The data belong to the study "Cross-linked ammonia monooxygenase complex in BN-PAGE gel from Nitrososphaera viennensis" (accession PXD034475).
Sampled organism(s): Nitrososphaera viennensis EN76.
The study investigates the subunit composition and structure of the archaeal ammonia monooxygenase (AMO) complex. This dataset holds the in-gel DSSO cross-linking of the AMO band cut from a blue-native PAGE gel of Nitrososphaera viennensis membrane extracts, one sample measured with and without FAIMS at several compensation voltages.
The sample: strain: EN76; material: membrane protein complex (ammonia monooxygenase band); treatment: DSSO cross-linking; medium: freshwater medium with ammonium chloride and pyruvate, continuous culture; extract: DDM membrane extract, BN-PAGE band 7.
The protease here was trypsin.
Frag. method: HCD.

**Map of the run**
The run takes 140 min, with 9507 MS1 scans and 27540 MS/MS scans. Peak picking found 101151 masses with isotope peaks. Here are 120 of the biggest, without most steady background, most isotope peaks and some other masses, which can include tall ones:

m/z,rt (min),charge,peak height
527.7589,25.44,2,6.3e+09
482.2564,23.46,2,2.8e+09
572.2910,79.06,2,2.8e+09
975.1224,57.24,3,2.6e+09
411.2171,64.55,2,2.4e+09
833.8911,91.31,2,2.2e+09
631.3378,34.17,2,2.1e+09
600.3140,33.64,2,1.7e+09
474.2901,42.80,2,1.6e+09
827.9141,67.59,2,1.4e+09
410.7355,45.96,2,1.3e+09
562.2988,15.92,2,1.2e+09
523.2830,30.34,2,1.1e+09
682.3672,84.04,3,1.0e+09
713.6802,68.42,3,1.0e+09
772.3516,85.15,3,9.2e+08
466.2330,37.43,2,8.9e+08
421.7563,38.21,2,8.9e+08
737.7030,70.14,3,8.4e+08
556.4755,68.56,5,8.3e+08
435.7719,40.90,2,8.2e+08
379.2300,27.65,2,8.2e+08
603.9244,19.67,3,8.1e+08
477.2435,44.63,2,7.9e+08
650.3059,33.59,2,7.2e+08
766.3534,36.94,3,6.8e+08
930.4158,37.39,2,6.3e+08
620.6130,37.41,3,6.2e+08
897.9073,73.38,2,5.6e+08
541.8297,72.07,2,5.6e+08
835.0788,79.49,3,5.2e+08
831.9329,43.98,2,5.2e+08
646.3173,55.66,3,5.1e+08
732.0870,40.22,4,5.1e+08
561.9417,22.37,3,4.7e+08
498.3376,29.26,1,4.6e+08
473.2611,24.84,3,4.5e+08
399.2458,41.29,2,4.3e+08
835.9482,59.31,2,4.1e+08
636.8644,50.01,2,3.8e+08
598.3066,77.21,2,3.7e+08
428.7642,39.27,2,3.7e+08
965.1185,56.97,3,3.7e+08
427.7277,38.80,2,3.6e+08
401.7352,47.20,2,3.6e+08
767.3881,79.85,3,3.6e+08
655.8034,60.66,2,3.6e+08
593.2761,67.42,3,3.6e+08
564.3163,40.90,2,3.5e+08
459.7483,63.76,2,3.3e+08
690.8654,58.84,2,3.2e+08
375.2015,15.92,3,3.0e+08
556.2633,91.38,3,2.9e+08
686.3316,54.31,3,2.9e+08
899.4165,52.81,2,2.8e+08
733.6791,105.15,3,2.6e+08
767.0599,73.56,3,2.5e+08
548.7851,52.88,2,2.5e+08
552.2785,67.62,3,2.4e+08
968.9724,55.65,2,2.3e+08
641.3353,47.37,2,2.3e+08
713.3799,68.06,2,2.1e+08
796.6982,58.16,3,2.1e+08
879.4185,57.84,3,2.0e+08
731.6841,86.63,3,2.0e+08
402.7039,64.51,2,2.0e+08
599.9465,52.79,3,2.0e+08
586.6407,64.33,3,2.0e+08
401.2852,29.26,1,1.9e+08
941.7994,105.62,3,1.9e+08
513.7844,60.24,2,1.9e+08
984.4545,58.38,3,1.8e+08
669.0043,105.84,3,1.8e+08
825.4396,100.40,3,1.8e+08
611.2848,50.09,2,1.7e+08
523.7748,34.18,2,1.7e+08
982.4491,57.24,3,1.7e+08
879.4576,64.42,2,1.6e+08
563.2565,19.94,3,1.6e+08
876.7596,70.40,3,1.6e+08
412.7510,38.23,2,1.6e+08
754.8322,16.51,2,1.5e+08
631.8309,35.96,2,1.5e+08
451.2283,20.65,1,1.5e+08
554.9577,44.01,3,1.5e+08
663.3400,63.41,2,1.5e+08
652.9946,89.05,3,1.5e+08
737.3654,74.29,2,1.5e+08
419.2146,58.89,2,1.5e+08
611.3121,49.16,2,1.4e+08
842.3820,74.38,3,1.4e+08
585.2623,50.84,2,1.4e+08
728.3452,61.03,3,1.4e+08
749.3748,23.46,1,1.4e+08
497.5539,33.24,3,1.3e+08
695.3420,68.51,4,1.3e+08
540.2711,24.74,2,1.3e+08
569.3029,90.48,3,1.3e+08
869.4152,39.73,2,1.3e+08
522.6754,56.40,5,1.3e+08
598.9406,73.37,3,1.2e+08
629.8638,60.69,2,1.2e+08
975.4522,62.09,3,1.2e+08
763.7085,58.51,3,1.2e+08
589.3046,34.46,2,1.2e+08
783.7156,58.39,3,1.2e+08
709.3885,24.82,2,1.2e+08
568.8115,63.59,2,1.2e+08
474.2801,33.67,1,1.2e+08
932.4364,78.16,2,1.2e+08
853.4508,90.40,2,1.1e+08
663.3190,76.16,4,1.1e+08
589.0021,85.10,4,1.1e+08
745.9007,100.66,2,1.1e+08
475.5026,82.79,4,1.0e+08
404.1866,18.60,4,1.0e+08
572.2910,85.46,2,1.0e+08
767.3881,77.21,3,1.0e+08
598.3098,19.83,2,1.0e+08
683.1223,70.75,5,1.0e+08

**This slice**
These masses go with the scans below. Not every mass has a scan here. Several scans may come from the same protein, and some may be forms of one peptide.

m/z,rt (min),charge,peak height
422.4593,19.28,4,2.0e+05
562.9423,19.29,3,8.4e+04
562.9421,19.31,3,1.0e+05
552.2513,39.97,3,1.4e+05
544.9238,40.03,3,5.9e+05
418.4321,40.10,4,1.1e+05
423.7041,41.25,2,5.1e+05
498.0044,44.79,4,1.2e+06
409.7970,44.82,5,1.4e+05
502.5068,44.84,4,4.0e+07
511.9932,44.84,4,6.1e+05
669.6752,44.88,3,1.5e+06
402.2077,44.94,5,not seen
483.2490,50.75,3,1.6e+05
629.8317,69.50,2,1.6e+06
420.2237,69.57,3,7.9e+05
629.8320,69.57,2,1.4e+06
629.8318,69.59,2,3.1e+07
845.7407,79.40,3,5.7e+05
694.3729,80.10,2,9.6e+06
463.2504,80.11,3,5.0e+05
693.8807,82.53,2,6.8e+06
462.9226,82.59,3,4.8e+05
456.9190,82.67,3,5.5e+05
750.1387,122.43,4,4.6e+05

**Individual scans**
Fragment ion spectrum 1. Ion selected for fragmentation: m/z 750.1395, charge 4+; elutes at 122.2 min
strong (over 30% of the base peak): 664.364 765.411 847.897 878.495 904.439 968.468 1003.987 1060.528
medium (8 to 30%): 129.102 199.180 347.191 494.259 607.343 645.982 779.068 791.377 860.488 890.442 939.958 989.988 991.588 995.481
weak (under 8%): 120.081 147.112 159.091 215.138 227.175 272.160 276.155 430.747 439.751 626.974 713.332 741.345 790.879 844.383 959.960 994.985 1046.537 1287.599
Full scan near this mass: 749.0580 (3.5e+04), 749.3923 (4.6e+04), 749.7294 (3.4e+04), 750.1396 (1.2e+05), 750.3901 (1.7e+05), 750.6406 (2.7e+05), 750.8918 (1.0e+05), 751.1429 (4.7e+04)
Interpretation: KWDDALDTWGVHGVGGLAGAILTGIFAEK (99%)
Protein: Ammonium transporter (amt1, A0A060HFT5)
Peak labels: 120.08 = imm(F), 129.10 = y1-H2O, 147.11 = y1, 159.09 = imm(W), 199.18 = int IL-CO, 215.14 = int LT, 227.18 = int IL, 272.16 = int LTG, 276.16 = y2, 347.19 = y3, 430.75 = y8-H2O^2+, 439.75 = y8^2+, 494.26 = y4, 607.34 = y5, 626.97 = b18^3+, 645.98 = b19^3+, 664.36 = y6, 741.35 = b13^2+, 765.41 = y7, 790.88 = b14^2+, 791.38 = b14^2+ isotope, 844.38 = b7, 847.90 = b16^2+, 860.49 = y8-H2O, 878.50 = y8, 904.44 = b17^2+, 939.96 = b18^2+, 959.96 = b19-NH3^2+, 968.47 = b19^2+, 991.59 = y9, 994.99 = b20-H2O^2+, 995.48 = b20-NH3^2+, 1003.99 = b20^2+, 1060.53 = b21^2+, 1287.60 = b11

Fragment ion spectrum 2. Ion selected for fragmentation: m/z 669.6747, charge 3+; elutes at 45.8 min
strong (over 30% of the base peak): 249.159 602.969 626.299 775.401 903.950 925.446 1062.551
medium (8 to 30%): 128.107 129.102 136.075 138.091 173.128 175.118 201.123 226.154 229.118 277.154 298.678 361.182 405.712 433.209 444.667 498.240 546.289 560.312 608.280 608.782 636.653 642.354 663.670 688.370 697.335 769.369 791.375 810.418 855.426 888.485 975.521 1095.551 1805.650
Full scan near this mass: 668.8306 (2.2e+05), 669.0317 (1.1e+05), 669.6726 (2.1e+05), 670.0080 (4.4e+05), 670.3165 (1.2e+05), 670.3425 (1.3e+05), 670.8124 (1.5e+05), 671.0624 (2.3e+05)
Interpretation: VTPKEEEVGLDLAQHGER (99%)
Protein: Ammonium transporter (amt1, A0A060HFT5)
Peak labels: 173.13 = a2, 175.12 = y1, 201.12 = b2, 361.18 = y3, 405.71 = y7^2+, 498.24 = y4, 602.97 = y16^3+, 626.30 = y5, 636.65 = y17^3+, 663.67 = p-H2O^3+, 697.34 = y6, 791.38 = y14^2+, 810.42 = y7, 855.43 = y15^2+, 903.95 = y16^2+, 925.45 = y8, 1095.55 = y10

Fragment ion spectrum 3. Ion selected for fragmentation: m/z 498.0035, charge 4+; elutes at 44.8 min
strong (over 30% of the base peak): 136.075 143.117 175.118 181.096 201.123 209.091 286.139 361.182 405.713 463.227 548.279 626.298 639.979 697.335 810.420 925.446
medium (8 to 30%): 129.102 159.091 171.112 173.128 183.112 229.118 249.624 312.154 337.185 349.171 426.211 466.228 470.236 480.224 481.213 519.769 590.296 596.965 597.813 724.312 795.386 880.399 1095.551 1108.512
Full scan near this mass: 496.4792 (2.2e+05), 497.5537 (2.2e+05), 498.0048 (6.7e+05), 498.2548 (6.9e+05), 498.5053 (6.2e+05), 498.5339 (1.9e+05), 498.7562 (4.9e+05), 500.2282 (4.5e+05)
Interpretation: unidentified

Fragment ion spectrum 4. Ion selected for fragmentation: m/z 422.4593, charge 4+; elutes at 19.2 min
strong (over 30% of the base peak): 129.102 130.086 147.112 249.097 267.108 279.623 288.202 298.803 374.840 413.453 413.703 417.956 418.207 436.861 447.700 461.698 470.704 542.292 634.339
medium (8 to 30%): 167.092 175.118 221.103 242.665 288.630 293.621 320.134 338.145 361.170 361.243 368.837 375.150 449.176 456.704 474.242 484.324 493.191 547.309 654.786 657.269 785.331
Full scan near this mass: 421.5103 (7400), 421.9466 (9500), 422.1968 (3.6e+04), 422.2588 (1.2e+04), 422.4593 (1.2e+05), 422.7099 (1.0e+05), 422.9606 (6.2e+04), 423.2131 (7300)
Interpretation: EHAEHAAGHLSADTIK (99%)
Protein: Uncharacterized protein (NVIE_014250, A0A060HK41)
Peak labels: 129.10 = y1-H2O, 130.09 = y1-NH3, 147.11 = y1, 249.10 = b2-H2O, 267.11 = b2, 293.62 = b5-H2O^2+, 320.13 = b3-H2O, 338.15 = b3, 361.24 = y3, 375.15 = int SADT, 417.96 = p-H2O^4+, 418.21 = p-NH3^4+, 449.18 = b4-H2O, 461.70 = b9-H2O^2+, 470.70 = b9^2+, 474.24 = y14^3+, 542.29 = y11^2+, 547.31 = y5, 634.34 = y6, 654.79 = b13-H2O^2+, 657.27 = b6-H2O, 785.33 = b8-H2O

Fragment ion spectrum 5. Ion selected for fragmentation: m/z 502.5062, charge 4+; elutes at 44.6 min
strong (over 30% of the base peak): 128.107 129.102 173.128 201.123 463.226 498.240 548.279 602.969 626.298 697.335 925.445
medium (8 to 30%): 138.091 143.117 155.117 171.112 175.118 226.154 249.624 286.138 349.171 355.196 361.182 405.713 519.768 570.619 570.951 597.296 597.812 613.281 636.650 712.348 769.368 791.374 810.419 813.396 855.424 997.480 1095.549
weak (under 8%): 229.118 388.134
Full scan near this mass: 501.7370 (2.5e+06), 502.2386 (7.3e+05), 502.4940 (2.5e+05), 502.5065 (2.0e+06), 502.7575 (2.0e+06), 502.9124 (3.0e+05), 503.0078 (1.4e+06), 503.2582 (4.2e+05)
Same neutral mass as scan 2, at another charge. The peaks in common include scan 2's y7, y7^2+, y8, y10, y14^2+, y15^2+, y16^3+ and y17^3+.
Interpretation: VTPKEEEVGLDLAQHGER (99%)
Protein: Ammonium transporter (amt1, A0A060HFT5)
Peak labels: 143.12 = int GL-CO, 171.11 = int GL, 173.13 = a2, 175.12 = y1, 201.12 = b2, 226.15 = int PK, 229.12 = int EV, 249.62 = y4^2+, 286.14 = int EVG, 349.17 = y6^2+, 355.20 = int PKE, 361.18 = y3, 388.13 = int EEE, 405.71 = y7^2+, 463.23 = y8^2+, 498.24 = y4, 519.77 = y9^2+, 548.28 = y10^2+, 570.62 = y15^3+, 570.95 = y15^3+ isotope, 597.81 = y11^2+, 602.97 = y16^3+, 613.28 = int PKEEE, 626.30 = y5, 636.65 = y17^3+, 697.34 = y6, 712.35 = int PKEEEV, 791.37 = y14^2+, 810.42 = y7, 813.40 = b7, 855.42 = y15^2+, 925.45 = y8, 1095.55 = y10

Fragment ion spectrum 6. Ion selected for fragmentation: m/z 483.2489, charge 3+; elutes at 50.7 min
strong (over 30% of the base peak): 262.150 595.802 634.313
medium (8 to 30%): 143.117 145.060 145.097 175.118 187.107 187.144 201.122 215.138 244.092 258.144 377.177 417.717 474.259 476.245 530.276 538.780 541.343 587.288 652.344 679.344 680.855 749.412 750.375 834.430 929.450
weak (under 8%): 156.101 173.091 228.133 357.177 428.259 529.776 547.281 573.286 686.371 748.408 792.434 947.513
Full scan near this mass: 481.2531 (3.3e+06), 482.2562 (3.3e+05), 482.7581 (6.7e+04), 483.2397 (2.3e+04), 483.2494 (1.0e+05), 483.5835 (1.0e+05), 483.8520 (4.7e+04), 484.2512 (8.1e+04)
Interpretation: SGLNELK[Lactyl]SAVDSR (60%)
Protein: Uncharacterized protein (NVIE_014250, A0A060HK41), if the peptide is right
Peak labels: 145.06 = b2, 175.12 = y1, 228.13 = int LN, 244.09 = int NE, 258.14 = b3, 262.15 = y2, 357.18 = int LNE, 377.18 = y3, 417.72 = y7^2+, 474.26 = y8^2+, 476.25 = y4, 529.78 = y9-H2O^2+, 530.28 = int ELK[Lactyl]S, 538.78 = y9^2+, 547.28 = y5, 587.29 = y10-NH3^2+, 595.80 = y10^2+, 634.31 = y6, 652.34 = y11^2+, 680.86 = y12^2+, 834.43 = y7, 947.51 = y8

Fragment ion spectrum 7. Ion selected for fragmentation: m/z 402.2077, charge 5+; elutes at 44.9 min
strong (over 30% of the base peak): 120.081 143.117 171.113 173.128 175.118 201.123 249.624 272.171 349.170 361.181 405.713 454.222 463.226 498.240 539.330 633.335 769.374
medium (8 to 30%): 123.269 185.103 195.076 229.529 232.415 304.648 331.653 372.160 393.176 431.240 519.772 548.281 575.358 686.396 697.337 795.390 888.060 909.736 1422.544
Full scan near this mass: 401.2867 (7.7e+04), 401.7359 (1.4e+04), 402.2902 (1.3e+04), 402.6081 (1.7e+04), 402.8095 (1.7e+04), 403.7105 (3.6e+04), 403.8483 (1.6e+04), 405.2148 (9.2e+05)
Same neutral mass as scan 2, at another charge. Recurring here: scan 2's b2, y1, y3, y4, y6 and y7^2+.
Interpretation: VTPKEEEVGLDLAQHGER (99%)
Protein: Ammonium transporter (amt1, A0A060HFT5)
Peak labels: 143.12 = int GL-CO, 171.11 = int GL, 173.13 = a2, 175.12 = y1, 201.12 = b2, 249.62 = y4^2+, 304.65 = y5-H2O^2+, 349.17 = y6^2+, 361.18 = y3, 405.71 = y7^2+, 454.22 = y8-H2O^2+, 463.23 = y8^2+, 498.24 = y4, 519.77 = y9^2+, 548.28 = y10^2+, 697.34 = y6, 795.39 = b7-H2O

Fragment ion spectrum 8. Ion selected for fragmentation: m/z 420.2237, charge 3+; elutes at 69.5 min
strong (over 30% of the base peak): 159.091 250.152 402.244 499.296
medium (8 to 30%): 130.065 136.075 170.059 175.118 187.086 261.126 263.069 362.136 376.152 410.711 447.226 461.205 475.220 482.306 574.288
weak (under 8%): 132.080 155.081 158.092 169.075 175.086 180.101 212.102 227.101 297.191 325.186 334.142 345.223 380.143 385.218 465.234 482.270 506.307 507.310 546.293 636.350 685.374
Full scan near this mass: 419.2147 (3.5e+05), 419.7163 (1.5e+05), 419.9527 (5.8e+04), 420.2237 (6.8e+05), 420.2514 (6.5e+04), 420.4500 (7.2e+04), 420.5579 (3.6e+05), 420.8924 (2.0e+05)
Interpretation: IM[Oxidation]DVVWPGGIR (99%)
Protein: Ammonium transporter (amt1, A0A060HFT5)
Peak labels: 155.08 = int PG, 158.09 = y1-NH3, 159.09 = imm(W), 175.12 = y1, 212.10 = int PGG, 250.15 = y5^2+, 261.13 = b2, 263.07 = int M[Oxidation]D, 325.19 = int PGGI, 345.22 = y3, 362.14 = int M[Oxidation]DV, 376.15 = b3, 385.22 = y4-NH3, 402.24 = y4, 447.23 = a4, 461.21 = int M[Oxidation]DVV, 475.22 = b4, 482.27 = y5-NH3, 499.30 = y5, 546.29 = a5, 574.29 = b5, 685.37 = y6

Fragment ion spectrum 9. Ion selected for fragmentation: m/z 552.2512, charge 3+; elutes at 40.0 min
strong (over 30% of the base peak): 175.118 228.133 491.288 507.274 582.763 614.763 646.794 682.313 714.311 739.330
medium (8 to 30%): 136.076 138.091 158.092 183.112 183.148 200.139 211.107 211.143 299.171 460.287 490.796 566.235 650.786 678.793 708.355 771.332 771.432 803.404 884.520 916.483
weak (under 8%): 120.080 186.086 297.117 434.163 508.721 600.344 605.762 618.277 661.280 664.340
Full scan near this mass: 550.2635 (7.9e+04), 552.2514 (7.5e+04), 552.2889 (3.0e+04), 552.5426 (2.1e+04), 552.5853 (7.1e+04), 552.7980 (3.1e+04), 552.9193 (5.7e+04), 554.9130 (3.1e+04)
Interpretation: LNAGAPDGSADSM[Oxidation]AALR + a sodium ion in place of a proton (+21.982 Da) (site open) (90%)
Protein: Uncharacterized protein (NVIE_014250, A0A060HK41)
Peak labels: 158.09 = y1-NH3, 175.12 = y1, 200.14 = a2, 211.11 = b2-NH3, 228.13 = b2, 299.17 = b3, 508.72 = y10^2+, 566.24 = y11^2+, 582.76 = y12-CH4SO^2+, 600.34 = y6-CH4SO, 605.76 = y12-H2O^2+, 614.76 = y12^2+, 646.79 = y14-CH4SO^2+, 664.34 = y6, 678.79 = y14^2+, 682.31 = y15-CH4SO^2+, 714.31 = y15^2+, 739.33 = y16-CH4SO^2+, 771.33 = y16^2+

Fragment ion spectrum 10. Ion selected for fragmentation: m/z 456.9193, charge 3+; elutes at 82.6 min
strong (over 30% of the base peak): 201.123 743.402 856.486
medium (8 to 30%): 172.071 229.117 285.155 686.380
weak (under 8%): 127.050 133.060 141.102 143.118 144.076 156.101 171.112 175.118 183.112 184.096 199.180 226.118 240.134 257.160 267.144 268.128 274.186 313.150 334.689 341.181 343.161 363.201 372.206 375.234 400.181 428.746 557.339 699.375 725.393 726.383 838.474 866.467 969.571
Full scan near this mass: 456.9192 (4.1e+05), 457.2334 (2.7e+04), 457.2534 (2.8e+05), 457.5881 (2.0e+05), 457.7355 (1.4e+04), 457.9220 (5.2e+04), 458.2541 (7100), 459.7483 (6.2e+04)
Interpretation: DINGLLGET[Dehydrated]VTVR (75%) / DINGLLGE[Dehydrated]TVTVR (10%)
Protein: Uncharacterized protein (NVIE_014250, A0A060HK41)
Peak labels (best match): 143.12 = int GL-CO, 144.08 = int NG-CO, 171.11 = int GL, 172.07 = int NG, 175.12 = y1, 183.11 = int T[Dehydrated]V, 201.12 = a2, 229.12 = b2, 257.16 = y2-NH3, 274.19 = y2, 285.16 = int ING, 334.69 = y6-H2O^2+, 343.16 = b3, 363.20 = y7-H2O^2+, 372.21 = y7^2+, 375.23 = y3, 400.18 = b4, 428.75 = y8^2+, 557.34 = y5, 686.38 = y6, 725.39 = y7-H2O, 726.38 = y7-NH3, 743.40 = y7, 838.47 = y8-H2O, 856.49 = y8, 969.57 = y9

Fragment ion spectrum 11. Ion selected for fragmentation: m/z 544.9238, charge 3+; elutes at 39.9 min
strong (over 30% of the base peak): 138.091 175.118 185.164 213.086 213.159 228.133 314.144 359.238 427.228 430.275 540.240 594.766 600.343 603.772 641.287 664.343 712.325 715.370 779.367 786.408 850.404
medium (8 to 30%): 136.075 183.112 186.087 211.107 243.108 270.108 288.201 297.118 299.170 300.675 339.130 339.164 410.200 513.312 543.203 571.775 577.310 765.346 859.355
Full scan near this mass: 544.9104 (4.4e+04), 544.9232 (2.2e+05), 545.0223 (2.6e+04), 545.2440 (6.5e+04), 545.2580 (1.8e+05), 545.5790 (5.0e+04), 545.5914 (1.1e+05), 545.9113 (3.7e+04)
Compared with scan 9, the neutral mass is about 21.98 Da lighter. Shared peaks include scan 9's b2, b3, y1 and y6. Shifted by that mass, divided by the ion's charge: scan 9's y12^2+ to 603.77.
Interpretation: LNAGAPDGSADSM[Oxidation]AALR (99%)
Protein: Uncharacterized protein (NVIE_014250, A0A060HK41)
Peak labels: 175.12 = y1, 186.09 = int NA, 211.11 = b2-NH3, 213.09 = int PD, 228.13 = b2, 243.11 = int NAG, 270.11 = int PDG, 288.20 = y2, 299.17 = b3, 314.14 = int NAGA, 339.16 = b4-NH3, 359.24 = y3, 410.20 = b5-NH3, 427.23 = b5, 430.28 = y4, 513.31 = y5-CH4SO, 543.20 = int PDGSAD, 571.78 = y12-CH4SO^2+, 577.31 = y5, 594.77 = y12-H2O^2+, 600.34 = y6-CH4SO, 603.77 = y12^2+, 664.34 = y6, 715.37 = y7-CH4SO, 765.35 = b9-H2O, 779.37 = y7, 786.41 = y8-CH4SO, 850.40 = y8

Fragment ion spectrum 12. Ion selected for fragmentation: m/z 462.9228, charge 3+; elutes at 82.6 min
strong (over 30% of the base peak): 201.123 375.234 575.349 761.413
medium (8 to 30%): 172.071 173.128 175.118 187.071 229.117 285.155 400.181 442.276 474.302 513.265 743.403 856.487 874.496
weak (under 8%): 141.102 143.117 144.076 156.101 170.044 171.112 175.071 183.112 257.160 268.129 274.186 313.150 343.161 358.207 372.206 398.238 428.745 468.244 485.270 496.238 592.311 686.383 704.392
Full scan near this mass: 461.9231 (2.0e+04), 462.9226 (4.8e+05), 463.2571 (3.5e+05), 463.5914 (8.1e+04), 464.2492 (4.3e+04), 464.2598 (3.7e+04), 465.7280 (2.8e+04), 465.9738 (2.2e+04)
Interpretation: DINGLLGETVTVR (99%)
Protein: Uncharacterized protein (NVIE_014250, A0A060HK41)
Peak labels: 143.12 = int GL-CO, 144.08 = int NG-CO, 171.11 = int GL, 172.07 = int NG, 175.12 = y1, 187.07 = int GE, 201.12 = a2, 229.12 = b2, 257.16 = y2-NH3, 274.19 = y2, 285.16 = int ING, 343.16 = b3, 358.21 = y3-NH3, 372.21 = y7-H2O^2+, 375.23 = y3, 398.24 = int INGL, 400.18 = b4, 428.75 = y8-H2O^2+, 474.30 = y4, 485.27 = a5, 496.24 = b5-NH3, 513.27 = b5, 575.35 = y5, 686.38 = y6-H2O, 704.39 = y6, 743.40 = y7-H2O, 761.41 = y7, 856.49 = y8-H2O, 874.50 = y8

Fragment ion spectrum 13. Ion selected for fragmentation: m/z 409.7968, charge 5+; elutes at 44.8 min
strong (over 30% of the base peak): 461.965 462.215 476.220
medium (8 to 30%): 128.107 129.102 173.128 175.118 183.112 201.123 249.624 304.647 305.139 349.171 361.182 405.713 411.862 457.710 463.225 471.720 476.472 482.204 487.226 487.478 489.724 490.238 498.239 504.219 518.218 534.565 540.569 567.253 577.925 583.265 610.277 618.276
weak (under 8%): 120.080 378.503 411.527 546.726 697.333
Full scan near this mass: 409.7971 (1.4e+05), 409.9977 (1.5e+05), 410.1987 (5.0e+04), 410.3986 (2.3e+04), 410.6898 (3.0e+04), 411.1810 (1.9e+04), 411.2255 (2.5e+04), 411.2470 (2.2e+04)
Against scan 2, the neutral mass is about 37.95 Da heavier. The peaks in common include scan 2's b2, y1, y3, y4, y6 and y7^2+.
Interpretation: VTPKEEEVGLDLAQHGER with a calcium ion in place of two protons (+37.947 Da) (unlocalised) (90%)
Protein: Ammonium transporter (amt1, A0A060HFT5)
Peak labels: 173.13 = a2, 175.12 = y1, 183.11 = b2-H2O, 201.12 = b2, 249.62 = y4^2+, 304.65 = y5-H2O^2+, 305.14 = y5-NH3^2+, 349.17 = y6^2+, 361.18 = y3, 378.50 = y10^3+, 405.71 = y7^2+, 411.53 = y11^3+, 411.86 = y11^3+ isotope, 482.20 = y8^2+, 498.24 = y4, 540.57 = y14^3+, 567.25 = y10^2+, 583.27 = y15^3+, 618.28 = b11^2+, 697.33 = y6

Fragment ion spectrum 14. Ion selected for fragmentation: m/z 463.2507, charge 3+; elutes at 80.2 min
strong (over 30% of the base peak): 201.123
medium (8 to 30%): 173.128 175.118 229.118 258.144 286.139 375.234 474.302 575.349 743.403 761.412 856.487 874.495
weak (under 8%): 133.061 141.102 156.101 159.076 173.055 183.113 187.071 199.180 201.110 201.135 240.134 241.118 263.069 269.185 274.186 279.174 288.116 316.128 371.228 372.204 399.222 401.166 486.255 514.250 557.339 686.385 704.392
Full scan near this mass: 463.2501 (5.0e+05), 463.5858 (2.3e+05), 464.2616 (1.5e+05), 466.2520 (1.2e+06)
Relative to scan 12, the neutral mass is about 0.98 Da heavier. Shared peaks include that scan's y1, y2, y3, y4, y5, y6, y7 and y8. Shifted by that mass: that scan's b4 to 401.17, b5 to 514.25.
Interpretation: DIN[Deamidated]GLLGETVTVR (98%)
Protein: Uncharacterized protein (NVIE_014250, A0A060HK41)
Peak labels: 159.08 = int GE-CO, 173.06 = int N[Deamidated]G, 175.12 = y1, 187.07 = int GE, 201.12 = a2, 229.12 = b2, 274.19 = y2, 279.17 = y5-H2O^2+, 286.14 = int IN[Deamidated]G, 288.12 = int GET, 372.20 = y7-H2O^2+, 375.23 = y3, 399.22 = int IN[Deamidated]GL, 401.17 = b4, 474.30 = y4, 486.26 = a5, 514.25 = b5, 557.34 = y5-H2O, 575.35 = y5, 686.39 = y6-H2O, 704.39 = y6, 743.40 = y7-H2O, 761.41 = y7, 856.49 = y8-H2O, 874.50 = y8

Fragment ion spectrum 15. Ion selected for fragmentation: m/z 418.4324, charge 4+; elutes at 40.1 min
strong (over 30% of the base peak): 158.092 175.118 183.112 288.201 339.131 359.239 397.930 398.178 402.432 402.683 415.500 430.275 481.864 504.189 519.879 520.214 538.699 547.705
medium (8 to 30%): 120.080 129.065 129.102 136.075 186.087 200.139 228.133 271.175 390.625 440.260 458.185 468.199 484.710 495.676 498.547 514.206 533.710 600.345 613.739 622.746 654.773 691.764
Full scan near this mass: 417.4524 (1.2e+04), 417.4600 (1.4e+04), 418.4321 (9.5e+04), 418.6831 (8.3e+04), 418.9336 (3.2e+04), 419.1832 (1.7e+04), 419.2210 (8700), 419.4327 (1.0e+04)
Interpretation: LNAGAPDGSADSM[Oxidation]AALR plus a calcium ion in place of two protons (+37.947 Da), site not determined (40%)
Protein: Uncharacterized protein (NVIE_014250, A0A060HK41), if the peptide is right
Peak labels: 158.09 = y1-NH3, 175.12 = y1, 200.14 = a2, 228.13 = b2, 271.18 = a3, 288.20 = y2, 359.24 = y3, 402.43 = p-CH4SO^4+, 402.68 = p-CH4SO^4+ isotope, 430.28 = y4, 600.35 = y6-CH4SO, 613.74 = y12-H2O^2+, 622.75 = y12^2+

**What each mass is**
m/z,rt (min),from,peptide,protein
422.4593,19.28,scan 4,EHAEHAAGHLSADTIK,Uncharacterized protein (A0A060HK41)
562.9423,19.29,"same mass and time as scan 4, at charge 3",EHAEHAAGHLSADTIK,Uncharacterized protein (A0A060HK41)
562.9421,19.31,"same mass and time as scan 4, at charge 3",EHAEHAAGHLSADTIK,Uncharacterized protein (A0A060HK41)
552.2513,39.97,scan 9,LNAGAPDGSADSM[Oxidation]AALR + a sodium ion in place of a proton (+21.982 Da) (site open),Uncharacterized protein (A0A060HK41)
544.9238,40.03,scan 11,LNAGAPDGSADSM[Oxidation]AALR,Uncharacterized protein (A0A060HK41)
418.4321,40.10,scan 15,LNAGAPDGSADSM[Oxidation]AALR with a calcium ion in place of two protons (+37.947 Da); the site is not settled (only a guess),"Uncharacterized protein (A0A060HK41), if the peptide is right"
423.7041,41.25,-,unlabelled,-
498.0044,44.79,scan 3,unlabelled,-
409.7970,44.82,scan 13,VTPKEEEVGLDLAQHGER with a calcium ion in place of two protons (+37.947 Da) (unlocalised),amt1
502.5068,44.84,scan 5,VTPKEEEVGLDLAQHGER,amt1
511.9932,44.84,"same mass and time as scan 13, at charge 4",VTPKEEEVGLDLAQHGER with a calcium ion in place of two protons (+37.947 Da); the site is not settled,amt1
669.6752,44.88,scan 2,VTPKEEEVGLDLAQHGER,amt1
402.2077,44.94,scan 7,VTPKEEEVGLDLAQHGER,amt1
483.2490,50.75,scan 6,SGLNELK[Lactyl]SAVDSR (uncertain),"Uncharacterized protein (A0A060HK41), if the peptide is right"
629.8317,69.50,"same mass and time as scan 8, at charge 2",IM[Oxidation]DVVWPGGIR,amt1
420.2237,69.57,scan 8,IM[Oxidation]DVVWPGGIR,amt1
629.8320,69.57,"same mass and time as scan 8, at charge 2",IM[Oxidation]DVVWPGGIR,amt1
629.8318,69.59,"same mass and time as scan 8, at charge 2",IM[Oxidation]DVVWPGGIR,amt1
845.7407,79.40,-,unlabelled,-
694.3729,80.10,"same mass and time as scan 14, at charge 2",DIN[Deamidated]GLLGETVTVR,Uncharacterized protein (A0A060HK41)
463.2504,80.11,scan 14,DIN[Deamidated]GLLGETVTVR,Uncharacterized protein (A0A060HK41)
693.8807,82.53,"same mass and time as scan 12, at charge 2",DINGLLGETVTVR,Uncharacterized protein (A0A060HK41)
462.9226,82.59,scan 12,DINGLLGETVTVR,Uncharacterized protein (A0A060HK41)
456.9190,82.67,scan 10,DINGLLGET[Dehydrated]VTVR (site uncertain),Uncharacterized protein (A0A060HK41)
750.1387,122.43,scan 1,KWDDALDTWGVHGVGGLAGAILTGIFAEK,amt1

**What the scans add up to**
- Scans 1, 2, 5, 7, 8 and 13: 3 peptides of Ammonium transporter (amt1, A0A060HFT5). These scans cover residues 399-427 and 469-497 of its 502 residues.
- Scans 4, 9, 10, 11, 12 and 14: 3 peptides of Uncharacterized protein (NVIE_014250, A0A060HK41). These scans cover residues 69-84, 123-135 and 217-233 of its 301 residues. Scans 6 and 15 may belong here too.